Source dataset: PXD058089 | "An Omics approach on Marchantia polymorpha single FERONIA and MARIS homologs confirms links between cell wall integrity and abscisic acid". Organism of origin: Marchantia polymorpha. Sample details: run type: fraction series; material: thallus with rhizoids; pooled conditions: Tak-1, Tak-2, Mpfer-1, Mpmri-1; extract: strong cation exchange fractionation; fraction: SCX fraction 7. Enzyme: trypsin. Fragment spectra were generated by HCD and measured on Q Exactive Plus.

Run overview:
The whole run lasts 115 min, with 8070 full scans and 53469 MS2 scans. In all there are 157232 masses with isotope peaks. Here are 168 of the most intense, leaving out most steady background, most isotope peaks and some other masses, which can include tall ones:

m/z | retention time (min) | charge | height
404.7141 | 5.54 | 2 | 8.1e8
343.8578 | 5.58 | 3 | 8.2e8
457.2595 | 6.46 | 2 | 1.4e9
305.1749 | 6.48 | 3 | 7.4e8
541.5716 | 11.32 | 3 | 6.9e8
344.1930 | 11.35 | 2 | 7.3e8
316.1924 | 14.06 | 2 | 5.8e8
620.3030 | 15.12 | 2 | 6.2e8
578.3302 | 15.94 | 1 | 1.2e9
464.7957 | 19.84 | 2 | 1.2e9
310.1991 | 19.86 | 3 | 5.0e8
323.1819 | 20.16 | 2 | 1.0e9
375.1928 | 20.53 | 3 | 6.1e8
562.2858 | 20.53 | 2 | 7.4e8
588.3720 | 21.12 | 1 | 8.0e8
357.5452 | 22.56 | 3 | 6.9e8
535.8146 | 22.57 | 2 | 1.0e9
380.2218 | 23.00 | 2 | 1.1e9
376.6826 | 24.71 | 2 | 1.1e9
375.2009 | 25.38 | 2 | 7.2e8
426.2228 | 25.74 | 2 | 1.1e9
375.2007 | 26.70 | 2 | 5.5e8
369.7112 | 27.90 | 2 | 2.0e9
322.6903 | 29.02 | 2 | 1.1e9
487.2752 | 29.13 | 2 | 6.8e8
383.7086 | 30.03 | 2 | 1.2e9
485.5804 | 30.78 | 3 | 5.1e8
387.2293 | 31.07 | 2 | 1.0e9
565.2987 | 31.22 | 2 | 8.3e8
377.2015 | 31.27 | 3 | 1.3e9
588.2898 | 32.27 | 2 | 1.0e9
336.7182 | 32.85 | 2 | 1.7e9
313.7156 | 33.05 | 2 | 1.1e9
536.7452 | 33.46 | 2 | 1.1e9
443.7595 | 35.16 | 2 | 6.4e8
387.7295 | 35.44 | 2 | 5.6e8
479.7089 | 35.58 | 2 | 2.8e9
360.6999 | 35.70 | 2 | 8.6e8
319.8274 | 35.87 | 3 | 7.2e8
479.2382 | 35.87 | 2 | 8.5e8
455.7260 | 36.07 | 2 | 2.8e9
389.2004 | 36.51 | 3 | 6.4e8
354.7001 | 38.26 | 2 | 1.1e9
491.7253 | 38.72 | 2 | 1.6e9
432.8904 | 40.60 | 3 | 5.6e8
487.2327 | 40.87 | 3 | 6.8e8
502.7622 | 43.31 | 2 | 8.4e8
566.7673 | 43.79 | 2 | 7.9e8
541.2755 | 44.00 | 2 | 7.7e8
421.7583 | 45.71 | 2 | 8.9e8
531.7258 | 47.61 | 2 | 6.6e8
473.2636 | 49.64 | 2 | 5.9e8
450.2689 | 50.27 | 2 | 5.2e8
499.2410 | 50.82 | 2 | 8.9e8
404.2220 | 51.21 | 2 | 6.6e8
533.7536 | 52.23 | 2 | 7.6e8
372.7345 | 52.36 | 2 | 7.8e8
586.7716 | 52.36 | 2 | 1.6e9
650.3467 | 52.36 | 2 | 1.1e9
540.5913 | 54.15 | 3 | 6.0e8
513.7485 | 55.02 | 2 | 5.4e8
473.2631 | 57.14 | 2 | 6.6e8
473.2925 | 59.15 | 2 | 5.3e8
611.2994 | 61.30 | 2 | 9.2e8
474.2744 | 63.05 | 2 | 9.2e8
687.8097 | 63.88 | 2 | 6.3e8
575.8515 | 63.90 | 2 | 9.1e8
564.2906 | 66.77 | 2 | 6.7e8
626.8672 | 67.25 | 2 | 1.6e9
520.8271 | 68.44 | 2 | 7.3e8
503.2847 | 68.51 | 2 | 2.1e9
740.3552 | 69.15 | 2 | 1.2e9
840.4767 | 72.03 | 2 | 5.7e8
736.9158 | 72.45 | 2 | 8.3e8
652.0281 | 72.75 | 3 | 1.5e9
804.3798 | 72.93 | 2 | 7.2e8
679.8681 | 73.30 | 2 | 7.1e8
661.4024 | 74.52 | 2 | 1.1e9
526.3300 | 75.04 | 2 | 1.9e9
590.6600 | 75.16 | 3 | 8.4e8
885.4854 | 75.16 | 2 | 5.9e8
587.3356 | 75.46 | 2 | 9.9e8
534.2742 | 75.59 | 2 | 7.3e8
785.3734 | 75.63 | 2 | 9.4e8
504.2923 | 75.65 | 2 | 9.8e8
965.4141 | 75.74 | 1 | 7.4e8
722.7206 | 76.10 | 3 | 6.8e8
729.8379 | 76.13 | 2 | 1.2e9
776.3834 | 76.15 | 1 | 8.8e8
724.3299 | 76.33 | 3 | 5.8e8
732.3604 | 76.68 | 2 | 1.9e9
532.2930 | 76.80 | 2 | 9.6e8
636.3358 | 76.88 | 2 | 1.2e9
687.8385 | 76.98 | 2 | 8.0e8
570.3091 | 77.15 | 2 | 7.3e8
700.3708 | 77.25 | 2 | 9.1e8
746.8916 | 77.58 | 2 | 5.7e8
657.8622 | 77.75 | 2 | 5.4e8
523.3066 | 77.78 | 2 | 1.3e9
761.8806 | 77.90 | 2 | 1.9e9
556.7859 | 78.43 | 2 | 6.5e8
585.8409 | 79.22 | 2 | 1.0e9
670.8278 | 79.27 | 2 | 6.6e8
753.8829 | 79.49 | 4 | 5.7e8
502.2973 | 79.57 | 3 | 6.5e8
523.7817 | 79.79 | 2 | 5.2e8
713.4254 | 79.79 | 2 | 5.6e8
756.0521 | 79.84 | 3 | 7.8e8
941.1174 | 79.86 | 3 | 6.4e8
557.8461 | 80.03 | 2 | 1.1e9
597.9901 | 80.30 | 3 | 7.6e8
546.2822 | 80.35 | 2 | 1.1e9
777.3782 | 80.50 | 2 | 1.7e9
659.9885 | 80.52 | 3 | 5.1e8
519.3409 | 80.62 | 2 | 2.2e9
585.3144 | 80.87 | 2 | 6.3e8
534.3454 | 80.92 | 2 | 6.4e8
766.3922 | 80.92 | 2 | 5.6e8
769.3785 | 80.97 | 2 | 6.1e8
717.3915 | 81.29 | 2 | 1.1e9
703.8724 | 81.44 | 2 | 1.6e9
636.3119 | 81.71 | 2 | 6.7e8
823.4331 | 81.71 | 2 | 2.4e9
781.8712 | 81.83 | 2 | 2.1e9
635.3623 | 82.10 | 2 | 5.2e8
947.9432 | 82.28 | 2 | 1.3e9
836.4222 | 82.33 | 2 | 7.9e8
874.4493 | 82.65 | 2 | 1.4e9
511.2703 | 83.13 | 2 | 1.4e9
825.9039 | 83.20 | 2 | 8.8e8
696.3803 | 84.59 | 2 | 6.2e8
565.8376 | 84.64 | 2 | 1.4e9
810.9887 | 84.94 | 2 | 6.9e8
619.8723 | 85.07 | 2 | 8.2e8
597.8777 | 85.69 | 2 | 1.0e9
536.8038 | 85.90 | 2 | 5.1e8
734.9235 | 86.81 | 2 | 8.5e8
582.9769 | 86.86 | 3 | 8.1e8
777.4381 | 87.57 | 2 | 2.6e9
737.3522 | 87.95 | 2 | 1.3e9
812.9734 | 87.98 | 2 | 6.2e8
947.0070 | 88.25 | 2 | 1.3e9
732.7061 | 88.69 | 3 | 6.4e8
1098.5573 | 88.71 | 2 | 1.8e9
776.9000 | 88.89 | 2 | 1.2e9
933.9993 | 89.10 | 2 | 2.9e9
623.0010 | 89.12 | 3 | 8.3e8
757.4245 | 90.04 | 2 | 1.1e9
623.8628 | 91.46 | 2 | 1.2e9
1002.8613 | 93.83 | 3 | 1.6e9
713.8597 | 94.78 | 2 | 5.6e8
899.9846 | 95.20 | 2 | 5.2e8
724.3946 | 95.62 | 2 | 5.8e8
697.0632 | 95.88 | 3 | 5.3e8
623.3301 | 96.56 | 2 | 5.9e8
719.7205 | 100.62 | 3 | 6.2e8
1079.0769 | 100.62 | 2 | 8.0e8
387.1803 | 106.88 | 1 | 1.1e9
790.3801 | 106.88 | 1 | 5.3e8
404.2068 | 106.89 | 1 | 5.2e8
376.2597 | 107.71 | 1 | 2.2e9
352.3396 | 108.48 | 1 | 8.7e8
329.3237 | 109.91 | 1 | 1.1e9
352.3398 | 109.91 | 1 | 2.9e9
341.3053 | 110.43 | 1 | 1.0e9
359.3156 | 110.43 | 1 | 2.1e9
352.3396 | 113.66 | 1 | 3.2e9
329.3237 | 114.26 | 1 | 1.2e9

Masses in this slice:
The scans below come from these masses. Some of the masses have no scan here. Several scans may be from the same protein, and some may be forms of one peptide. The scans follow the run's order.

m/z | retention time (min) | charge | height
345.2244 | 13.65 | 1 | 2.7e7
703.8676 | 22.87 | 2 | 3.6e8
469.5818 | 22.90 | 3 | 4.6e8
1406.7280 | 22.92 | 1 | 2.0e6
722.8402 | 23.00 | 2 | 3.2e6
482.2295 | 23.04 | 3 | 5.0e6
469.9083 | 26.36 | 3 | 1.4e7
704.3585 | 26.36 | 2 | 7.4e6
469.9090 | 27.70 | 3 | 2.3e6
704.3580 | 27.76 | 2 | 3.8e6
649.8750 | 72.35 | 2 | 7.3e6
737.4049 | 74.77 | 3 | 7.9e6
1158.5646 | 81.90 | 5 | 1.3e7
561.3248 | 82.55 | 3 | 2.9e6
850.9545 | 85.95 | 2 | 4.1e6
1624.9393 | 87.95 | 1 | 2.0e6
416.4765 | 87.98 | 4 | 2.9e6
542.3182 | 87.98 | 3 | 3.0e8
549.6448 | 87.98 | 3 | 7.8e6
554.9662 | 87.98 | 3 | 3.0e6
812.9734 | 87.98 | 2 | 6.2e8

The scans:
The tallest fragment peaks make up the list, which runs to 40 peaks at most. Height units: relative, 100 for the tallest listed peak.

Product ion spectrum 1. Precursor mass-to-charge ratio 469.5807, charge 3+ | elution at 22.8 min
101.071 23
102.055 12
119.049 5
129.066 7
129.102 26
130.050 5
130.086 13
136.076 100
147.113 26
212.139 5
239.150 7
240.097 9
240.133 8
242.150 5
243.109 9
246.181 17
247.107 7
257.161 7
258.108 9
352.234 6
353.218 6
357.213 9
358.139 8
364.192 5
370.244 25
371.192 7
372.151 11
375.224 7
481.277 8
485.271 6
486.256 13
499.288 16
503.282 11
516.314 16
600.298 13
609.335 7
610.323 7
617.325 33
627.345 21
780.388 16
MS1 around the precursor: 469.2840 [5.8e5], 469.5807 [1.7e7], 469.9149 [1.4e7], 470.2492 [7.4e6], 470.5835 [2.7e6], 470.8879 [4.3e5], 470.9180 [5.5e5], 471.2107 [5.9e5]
Peak labels:
147.113: y1 +K
246.181: y2 +V
375.224: y3 +E
503.282: y4 +Q
617.325: y5 +N
780.388: y6 +Y
257.161: b2 +KQ
370.244: b3 +I
499.288: b4 +E
627.345: b5 +Q
129.102: y1-H2O
130.086: y1-NH3
357.213: y3-H2O
485.271: y4-H2O
486.256: y4-NH3
600.298: y5-NH3
239.150: b2-H2O
240.133: b2-NH3
352.234: b3-H2O
353.218: b3-NH3
481.277: b4-H2O
609.335: b5-H2O
610.323: b5-NH3
240.097: int(EQ-H2O)
242.150: int(QI)
243.109: int(NQ)
258.108: int(EQ)
371.192: int(QIE)
372.151: int(NQE)
101.071: Imm-Q
102.055: Imm-E
136.076: Imm-Y
Likeliest peptide: KQIEQYNQEVK
Certainty: confident, 99%
Protein: ATP synthase subunit alpha, chloroplastic (atpA, P06283)

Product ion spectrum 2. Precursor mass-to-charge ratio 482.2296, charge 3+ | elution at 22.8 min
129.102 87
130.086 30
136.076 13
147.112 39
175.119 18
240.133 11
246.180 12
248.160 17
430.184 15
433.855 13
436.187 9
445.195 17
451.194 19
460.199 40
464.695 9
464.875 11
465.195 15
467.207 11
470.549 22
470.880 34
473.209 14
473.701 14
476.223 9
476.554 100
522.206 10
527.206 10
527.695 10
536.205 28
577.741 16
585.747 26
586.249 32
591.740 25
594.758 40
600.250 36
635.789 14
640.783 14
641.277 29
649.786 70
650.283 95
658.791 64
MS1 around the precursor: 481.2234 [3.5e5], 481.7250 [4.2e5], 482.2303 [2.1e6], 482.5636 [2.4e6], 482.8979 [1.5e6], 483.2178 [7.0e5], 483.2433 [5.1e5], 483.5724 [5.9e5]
Peak labels: no ion series assigned
Likeliest peptide: no confident match

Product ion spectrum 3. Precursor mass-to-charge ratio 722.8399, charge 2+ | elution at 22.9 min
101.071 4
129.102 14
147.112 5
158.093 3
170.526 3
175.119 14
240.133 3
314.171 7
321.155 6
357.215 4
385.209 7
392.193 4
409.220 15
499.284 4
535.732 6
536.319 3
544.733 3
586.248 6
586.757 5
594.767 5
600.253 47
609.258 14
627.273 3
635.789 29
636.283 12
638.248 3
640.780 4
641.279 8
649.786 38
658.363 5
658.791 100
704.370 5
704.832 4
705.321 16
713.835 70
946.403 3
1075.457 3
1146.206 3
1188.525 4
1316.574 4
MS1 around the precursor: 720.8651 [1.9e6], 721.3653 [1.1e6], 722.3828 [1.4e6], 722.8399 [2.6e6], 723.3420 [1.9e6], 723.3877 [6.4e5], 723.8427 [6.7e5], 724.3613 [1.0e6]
Peak labels:
147.112: y1 +K
946.403: y7
1075.457: y8 +E
1188.525: y9 +I
594.767: y9++
1316.574: y10 +Q
658.791: y10++
499.284: b4
314.171: b5++ +Q
600.253: b9++
649.786: b10++ +V
129.102: y1-H2O
638.248: y5-NH3
586.248: y9-NH3++
240.133: b2-NH3
640.780: b10-H2O++
641.279: b10-NH3++
713.835: precursor-H2O++
101.071: Imm-Q
Likeliest peptide: KQIEQYNQEVK and a calcium ion in place of two protons (+37.947 Da), position not fixed by the fragments
Certainty: probable, 90%
Protein: ATP synthase subunit alpha, chloroplastic (atpA, P06283)

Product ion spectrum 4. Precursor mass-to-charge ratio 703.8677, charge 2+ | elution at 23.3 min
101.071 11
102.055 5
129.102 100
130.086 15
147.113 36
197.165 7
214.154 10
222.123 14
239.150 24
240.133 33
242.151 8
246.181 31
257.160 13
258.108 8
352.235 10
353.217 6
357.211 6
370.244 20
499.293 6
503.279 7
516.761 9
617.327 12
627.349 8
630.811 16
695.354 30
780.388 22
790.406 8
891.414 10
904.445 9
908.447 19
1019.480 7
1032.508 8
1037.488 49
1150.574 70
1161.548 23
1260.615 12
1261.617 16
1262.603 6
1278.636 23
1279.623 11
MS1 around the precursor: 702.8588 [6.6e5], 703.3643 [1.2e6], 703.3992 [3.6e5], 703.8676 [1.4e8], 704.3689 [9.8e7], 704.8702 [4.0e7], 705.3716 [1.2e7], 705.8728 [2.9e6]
The same neutral mass as scan 1, in a different charge state. Recurring here: that scan's b3, b4, b5, y1, y2, y4, y5 and y6.
Peak labels:
147.113: y1 +K
246.181: y2 +V
503.279: y4 +QE
617.327: y5 +N
780.388: y6 +Y
908.447: y7 +Q
1037.488: y8 +E
1150.574: y9 +I
1278.636: y10 +Q
257.160: b2 +KQ
370.244: b3 +I
499.293: b4 +E
627.349: b5 +Q
790.406: b6 +Y
904.445: b7 +N
1032.508: b8 +Q
516.761: b8++
1161.548: b9 +E
1260.615: b10 +V
630.811: b10++
129.102: y1-H2O
130.086: y1-NH3
357.211: y3-H2O
891.414: y7-NH3
1019.480: y8-H2O
1261.617: y10-NH3
239.150: b2-H2O
240.133: b2-NH3
352.235: b3-H2O
353.217: b3-NH3
695.354: precursor-NH3++
214.154: int(QI-CO)
242.151: int(QI)
258.108: int(EQ)
101.071: Imm-Q
102.055: Imm-E
Likeliest peptide: KQIEQYNQEVK
Certainty: confident, 99%
Protein: ATP synthase subunit alpha, chloroplastic (atpA, P06283)

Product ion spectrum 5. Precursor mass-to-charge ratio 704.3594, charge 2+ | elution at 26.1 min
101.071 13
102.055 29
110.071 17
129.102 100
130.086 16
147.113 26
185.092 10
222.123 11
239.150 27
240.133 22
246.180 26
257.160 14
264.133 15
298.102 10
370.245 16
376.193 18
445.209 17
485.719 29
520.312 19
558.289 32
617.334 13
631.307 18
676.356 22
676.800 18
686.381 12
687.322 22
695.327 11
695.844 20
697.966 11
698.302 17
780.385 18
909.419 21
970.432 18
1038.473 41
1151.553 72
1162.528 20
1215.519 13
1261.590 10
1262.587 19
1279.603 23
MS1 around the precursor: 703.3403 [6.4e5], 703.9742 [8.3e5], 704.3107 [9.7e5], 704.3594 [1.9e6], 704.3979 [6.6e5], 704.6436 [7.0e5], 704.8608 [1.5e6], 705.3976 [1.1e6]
Relative to scan 4, the neutral mass is about 0.98 Da heavier. The peaks in common include that scan's b2, b3, y1, y2, y5 and y6. Shifted by that mass, divided by the ion's charge: scan 4's b9 to 1162.528, b10 to 1261.590, b10++ to 631.307, y7 to 909.419, y8 to 1038.473.
Peak labels:
147.113: y1 +K
246.180: y2 +V
617.334: y5 +NQE
780.385: y6 +Y
909.419: y7 +Q[+0.9840]
1038.473: y8 +E
1151.553: y9 +I
1279.603: y10 +Q
257.160: b2 +KQ
370.245: b3 +I
1162.528: b9
1261.590: b10 +V
631.307: b10++
129.102: y1-H2O
130.086: y1-NH3
1262.587: y10-NH3
239.150: b2-H2O
240.133: b2-NH3
695.844: precursor-NH3++
101.071: Imm-Q
102.055: Imm-E
Likeliest peptide: KQIEQ[+0.9840]YNQEVK
Certainty: probable, 95%
Protein: ATP synthase subunit alpha, chloroplastic (atpA, P06283)

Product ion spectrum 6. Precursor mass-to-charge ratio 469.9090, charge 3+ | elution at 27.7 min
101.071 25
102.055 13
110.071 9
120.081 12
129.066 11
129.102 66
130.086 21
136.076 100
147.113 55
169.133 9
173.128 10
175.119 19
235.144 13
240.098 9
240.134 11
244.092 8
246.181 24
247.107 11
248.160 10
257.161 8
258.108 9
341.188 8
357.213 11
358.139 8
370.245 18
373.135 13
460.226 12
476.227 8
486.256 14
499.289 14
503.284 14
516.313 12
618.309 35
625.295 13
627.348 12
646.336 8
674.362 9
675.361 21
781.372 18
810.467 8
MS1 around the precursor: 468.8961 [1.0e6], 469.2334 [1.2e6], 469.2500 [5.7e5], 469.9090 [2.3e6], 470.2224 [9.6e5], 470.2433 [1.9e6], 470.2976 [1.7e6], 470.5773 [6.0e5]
The same neutral mass as scan 5, in a different charge state, but 2 min later. A modification may sit on another residue here, which would move the fragments between the two sites. Shared peaks include that scan's b2, b3, y1 and y2.
Peak labels:
147.113: y1 +K
246.181: y2 +V
503.284: y4 +QE
618.309: y5 +N[+0.9840]
781.372: y6 +Y
257.161: b2 +KQ
370.245: b3 +I
499.289: b4 +E
627.348: b5 +Q
129.102: y1-H2O
130.086: y1-NH3
357.213: y3-H2O
486.256: y4-NH3
240.134: b2-NH3
120.081: b2-H2O++
240.098: int(EQ-H2O)
244.092: int(N[+0.9840]Q)
258.108: int(EQ)
373.135: int(N[+0.9840]QE)
101.071: Imm-Q
102.055: Imm-E
136.076: Imm-Y
Likeliest peptide: KQIEQYN[+0.9840]QEVK
Certainty: confident, 98%
Protein: ATP synthase subunit alpha, chloroplastic (atpA, P06283)

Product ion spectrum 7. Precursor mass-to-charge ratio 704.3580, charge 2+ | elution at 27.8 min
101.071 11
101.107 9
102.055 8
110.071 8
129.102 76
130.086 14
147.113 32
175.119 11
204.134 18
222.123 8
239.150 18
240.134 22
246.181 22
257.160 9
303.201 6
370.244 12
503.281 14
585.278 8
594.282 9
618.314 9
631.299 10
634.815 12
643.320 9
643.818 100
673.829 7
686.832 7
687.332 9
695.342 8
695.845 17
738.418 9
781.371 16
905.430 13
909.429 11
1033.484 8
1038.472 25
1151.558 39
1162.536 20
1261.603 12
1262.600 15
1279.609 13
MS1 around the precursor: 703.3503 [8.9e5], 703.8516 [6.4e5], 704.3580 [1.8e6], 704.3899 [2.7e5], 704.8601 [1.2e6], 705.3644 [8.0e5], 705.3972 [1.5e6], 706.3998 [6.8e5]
Same precursor as scan 5, but 2 min later. A modification may sit on another residue here, which would move the fragments between the two sites. Recurring here: that scan's b10, b10++, y1, y2, y7, y8, y9 and y10.
Peak labels:
147.113: y1 +K
246.181: y2 +V
503.281: y4 +QE
618.314: y5 +N[+0.9840]
781.371: y6 +Y
909.429: y7 +Q
1038.472: y8 +E
1151.558: y9 +I
1279.609: y10 +Q
257.160: b2 +KQ
370.244: b3 +I
905.430: b7
1033.484: b8 +Q
1162.536: b9 +E
1261.603: b10 +V
631.299: b10++
129.102: y1-H2O
130.086: y1-NH3
239.150: b2-H2O
240.134: b2-NH3
101.107: a1
695.845: precursor-NH3++
101.071: Imm-Q
102.055: Imm-E
1262.600: b10 iso1
Likeliest peptide: KQIEQYN[+0.9840]QEVK
Certainty: confident, 99%
Protein: ATP synthase subunit alpha, chloroplastic (atpA, P06283)

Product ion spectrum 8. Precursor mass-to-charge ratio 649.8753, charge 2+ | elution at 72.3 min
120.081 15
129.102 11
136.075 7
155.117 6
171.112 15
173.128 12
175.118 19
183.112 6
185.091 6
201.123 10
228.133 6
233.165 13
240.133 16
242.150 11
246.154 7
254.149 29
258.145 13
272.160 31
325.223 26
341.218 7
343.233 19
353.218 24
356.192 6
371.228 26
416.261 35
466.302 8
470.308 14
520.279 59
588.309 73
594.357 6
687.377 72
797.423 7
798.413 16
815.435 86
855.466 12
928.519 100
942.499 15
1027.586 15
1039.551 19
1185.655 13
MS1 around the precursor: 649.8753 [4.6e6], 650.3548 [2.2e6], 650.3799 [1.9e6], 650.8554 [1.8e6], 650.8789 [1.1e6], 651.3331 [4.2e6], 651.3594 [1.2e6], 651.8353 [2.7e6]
Peak labels:
175.118: y1 +R
246.154: y2 +A
416.261: y4 +GI
588.309: y6 +GD
687.377: y7 +V
815.435: y8 +Q
928.519: y9 +L
1027.586: y10 +V
1185.655: y12 +GT
171.112: b2 +IG
272.160: b3 +T
371.228: b4 +V
797.423: y8-H2O
798.413: y8-NH3
254.149: b3-H2O
353.218: b4-H2O
466.302: b5-H2O
594.357: b6-H2O
343.233: a4
173.128: int(TV-CO)
183.112: int(TV-H2O)
201.123: int(TV)
228.133: int(QV)
240.133: int(GTV-H2O)
242.150: int(LQ)
258.145: int(GTV)
341.218: int(VLQ)
Likeliest peptide: IGTVLQVGDGIAR
Certainty: confident, 99%
Protein: ATP synthase subunit alpha, chloroplastic (atpA, P06283)

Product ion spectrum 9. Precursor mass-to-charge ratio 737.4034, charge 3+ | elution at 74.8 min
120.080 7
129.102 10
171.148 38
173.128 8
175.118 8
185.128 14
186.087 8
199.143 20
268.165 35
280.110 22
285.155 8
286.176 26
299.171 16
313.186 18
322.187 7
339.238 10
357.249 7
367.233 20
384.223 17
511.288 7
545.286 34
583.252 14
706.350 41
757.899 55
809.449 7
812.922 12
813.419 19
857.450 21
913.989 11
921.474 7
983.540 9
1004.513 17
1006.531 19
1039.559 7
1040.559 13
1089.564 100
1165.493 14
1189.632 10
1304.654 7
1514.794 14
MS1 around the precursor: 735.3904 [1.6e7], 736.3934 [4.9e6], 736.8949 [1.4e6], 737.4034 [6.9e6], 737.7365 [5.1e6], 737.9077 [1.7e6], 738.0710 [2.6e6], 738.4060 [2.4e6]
Peak labels:
175.118: y1 +R
322.187: y2 +F
706.350: y6
1004.513: y9 +GQI
1189.632: y11 +GK
1304.654: y12 +D
1514.794: y14 +PI
757.899: y14++
857.450: y16++ +AQ
913.989: y17++ +L
1006.531: y19++ +NA
199.143: b2 +VV
313.186: b3 +N
384.223: b4 +A
812.922: y15-H2O++
813.419: y15-NH3++
171.148: a2
185.128: int(AL)
186.087: int(NA)
285.155: int(VNA)
299.171: int(NAL)
511.288: int(PIDGK)
120.080: Imm-F
Likeliest peptide: VVNALAQPIDGKGQIPASEFR
Certainty: confident, 99%
Protein: ATP synthase subunit alpha, chloroplastic (atpA, P06283)

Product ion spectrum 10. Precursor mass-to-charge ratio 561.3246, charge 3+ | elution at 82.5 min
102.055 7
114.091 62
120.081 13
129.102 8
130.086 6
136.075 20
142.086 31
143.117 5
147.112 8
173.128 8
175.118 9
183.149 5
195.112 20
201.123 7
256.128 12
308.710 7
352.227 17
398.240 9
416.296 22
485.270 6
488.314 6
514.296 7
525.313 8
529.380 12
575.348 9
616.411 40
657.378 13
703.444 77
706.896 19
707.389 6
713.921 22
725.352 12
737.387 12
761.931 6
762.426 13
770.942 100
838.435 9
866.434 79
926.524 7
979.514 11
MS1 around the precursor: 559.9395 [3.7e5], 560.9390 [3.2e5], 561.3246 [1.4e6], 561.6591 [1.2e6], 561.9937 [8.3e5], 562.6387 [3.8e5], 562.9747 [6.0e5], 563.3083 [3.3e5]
Peak labels:
147.112: y1 +K
416.296: y3 +IR
529.380: y4 +I
616.411: y5 +S
308.710: y5++
703.444: y6 +S
352.227: y6++
657.378: y11++
713.921: y12++ +I
770.942: y13++ +N
514.296: y13+++
142.086: b1 +[+42.0106]-V
256.128: b2 +N
525.313: b4 +IR
737.387: b6 +PD
866.434: b7 +E
979.514: b8 +I
129.102: y1-H2O
130.086: y1-NH3
761.931: y13-H2O++
762.426: y13-NH3++
114.091: a1
838.435: a7
173.128: int(IS-CO)
201.123: int(IS)
102.055: Imm-E
Likeliest peptide: [+42.0106]-VNIRPDEISSIIRK
Certainty: confident, 99%
Protein: ATP synthase subunit alpha, chloroplastic (atpA, P06283)

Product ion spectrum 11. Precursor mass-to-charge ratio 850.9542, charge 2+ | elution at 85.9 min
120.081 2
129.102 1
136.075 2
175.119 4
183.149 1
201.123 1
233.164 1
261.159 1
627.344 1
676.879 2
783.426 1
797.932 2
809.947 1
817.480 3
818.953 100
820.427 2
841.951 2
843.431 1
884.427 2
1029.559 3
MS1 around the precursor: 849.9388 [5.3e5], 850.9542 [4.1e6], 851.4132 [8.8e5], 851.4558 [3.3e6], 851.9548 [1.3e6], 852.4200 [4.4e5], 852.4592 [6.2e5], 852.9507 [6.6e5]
Peak labels:
175.119: y1 +R
817.480: y7
1029.559: y9 +PD
884.427: b7
820.427: b7-CH4SO
818.953: precursor-CH4SO++
841.951: precursor-H2O++
Likeliest peptide: [+42.0106]-M[+15.9949]VNIRPDEISSIIR
Certainty: possible, 60%
Alternatives: something unlisted, possible, 40%
Protein: ATP synthase subunit alpha, chloroplastic (atpA, P06283), if the peptide is right

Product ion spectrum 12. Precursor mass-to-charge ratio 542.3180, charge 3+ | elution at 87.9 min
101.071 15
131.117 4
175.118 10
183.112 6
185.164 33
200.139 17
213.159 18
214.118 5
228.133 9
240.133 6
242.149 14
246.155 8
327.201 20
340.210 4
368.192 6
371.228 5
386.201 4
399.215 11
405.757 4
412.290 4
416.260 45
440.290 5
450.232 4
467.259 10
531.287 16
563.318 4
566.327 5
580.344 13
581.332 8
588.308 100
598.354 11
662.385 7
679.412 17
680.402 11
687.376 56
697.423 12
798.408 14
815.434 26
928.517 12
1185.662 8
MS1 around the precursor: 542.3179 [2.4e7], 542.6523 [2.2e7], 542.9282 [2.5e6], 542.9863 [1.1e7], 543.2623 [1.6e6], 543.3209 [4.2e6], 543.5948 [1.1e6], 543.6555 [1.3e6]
Compared with scan 8, this peptide measures about 326.20 Da heavier. Shared peaks include scan 8's y1, y2, y4, y6, y7, y8, y9 and y12. Shifted by that mass: that scan's b3 to 598.354 (b6 here), b4 to 697.423 (b7 here).
Peak labels:
175.118: y1 +R
246.155: y2 +A
416.260: y4 +GI
531.287: y5 +D
588.308: y6 +G
687.376: y7 +V
815.434: y8 +Q
928.517: y9 +L
1185.662: y12 +GTV
213.159: b2 +IV
327.201: b3 +N
440.290: b4 +I
598.354: b6 +GT
697.423: b7 +V
798.408: y8-NH3
399.215: y8-H2O++
580.344: b6-H2O
581.332: b6-NH3
679.412: b7-H2O
680.402: b7-NH3
185.164: a2
412.290: a4
200.139: int(NI-CO)
214.118: int(VN)
228.133: int(NI)
242.149: int(LQ)
371.228: int(IGTV)
386.201: int(NIGT)
101.071: Imm-Q
Likeliest peptide: IVNIGTVLQVGDGIAR
Certainty: confident, 99%
Protein: ATP synthase subunit alpha, chloroplastic (atpA, P06283)

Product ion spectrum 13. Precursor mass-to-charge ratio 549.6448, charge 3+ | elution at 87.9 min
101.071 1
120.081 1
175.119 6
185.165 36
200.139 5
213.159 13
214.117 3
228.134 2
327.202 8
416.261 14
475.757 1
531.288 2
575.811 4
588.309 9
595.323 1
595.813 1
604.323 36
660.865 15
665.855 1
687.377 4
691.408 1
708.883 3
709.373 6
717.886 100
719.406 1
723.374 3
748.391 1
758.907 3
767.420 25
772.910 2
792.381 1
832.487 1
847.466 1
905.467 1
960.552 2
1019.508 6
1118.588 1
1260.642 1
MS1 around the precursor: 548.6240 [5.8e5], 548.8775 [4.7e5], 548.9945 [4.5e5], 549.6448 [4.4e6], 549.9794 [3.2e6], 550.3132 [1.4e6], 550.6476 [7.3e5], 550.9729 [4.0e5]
Peak labels: no ion series assigned
Likeliest peptide: unknown

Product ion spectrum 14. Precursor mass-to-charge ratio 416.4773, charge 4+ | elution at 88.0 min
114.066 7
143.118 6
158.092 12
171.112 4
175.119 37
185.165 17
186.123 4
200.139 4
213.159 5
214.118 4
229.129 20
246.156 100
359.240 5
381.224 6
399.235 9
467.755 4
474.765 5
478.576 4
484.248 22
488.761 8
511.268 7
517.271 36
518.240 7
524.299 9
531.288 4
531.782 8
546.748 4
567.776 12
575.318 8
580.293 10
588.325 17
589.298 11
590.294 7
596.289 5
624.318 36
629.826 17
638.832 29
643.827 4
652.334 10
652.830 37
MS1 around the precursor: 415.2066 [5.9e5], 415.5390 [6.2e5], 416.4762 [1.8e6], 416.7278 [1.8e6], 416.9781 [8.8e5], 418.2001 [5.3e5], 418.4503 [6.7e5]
Peak labels:
175.119: y1 +R
246.156: y2 +A
359.240: y3 +I
517.271: y14+++
624.318: b11++
652.830: b12++ +G
158.092: y1-NH3
229.129: y2-NH3
399.235: y4-NH3
580.293: b10-NH3++
643.827: b12-H2O++
143.118: int(GI-CO)
171.112: int(GI)
Likeliest peptide: LLRNMSRSSMAGIAR
Certainty: probable, 90%

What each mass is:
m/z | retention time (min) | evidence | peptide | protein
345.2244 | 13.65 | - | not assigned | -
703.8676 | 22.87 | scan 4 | KQIEQYNQEVK | atpA
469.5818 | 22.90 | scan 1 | KQIEQYNQEVK | atpA
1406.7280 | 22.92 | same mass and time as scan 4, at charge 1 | KQIEQYNQEVK | atpA
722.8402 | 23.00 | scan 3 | KQIEQYNQEVK plus a calcium ion in place of two protons (+37.947 Da), site not determined | atpA
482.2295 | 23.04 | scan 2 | not assigned | -
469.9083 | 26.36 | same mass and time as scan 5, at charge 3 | KQIEQ[+0.9840]YNQEVK | atpA
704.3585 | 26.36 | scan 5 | KQIEQ[+0.9840]YNQEVK | atpA
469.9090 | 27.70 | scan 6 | KQIEQYN[+0.9840]QEVK | atpA
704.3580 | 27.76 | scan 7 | KQIEQYN[+0.9840]QEVK | atpA
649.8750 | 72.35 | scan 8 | IGTVLQVGDGIAR | atpA
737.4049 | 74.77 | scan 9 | VVNALAQPIDGKGQIPASEFR | atpA
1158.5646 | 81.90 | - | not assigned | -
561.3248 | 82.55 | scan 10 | [+42.0106]-VNIRPDEISSIIRK | atpA
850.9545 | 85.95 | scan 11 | [+42.0106]-M[+15.9949]VNIRPDEISSIIR (uncertain) | atpA, if the peptide is right
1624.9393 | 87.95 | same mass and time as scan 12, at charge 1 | IVNIGTVLQVGDGIAR | atpA
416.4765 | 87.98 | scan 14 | LLRNMSRSSMAGIAR | -
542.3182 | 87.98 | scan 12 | IVNIGTVLQVGDGIAR | atpA
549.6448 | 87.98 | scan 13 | not assigned | -
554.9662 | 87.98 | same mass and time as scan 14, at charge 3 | LLRNMSRSSMAGIAR | -
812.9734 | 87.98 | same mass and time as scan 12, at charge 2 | IVNIGTVLQVGDGIAR | atpA

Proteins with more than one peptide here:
- Scans 1, 3, 4, 5, 6, 7, 8, 9, 10 and 12: 5 peptides of ATP synthase subunit alpha, chloroplastic (atpA, P06283). These scans cover residues 2-41 and 108-128 of its 507 residues. Scan 11 may belong here too.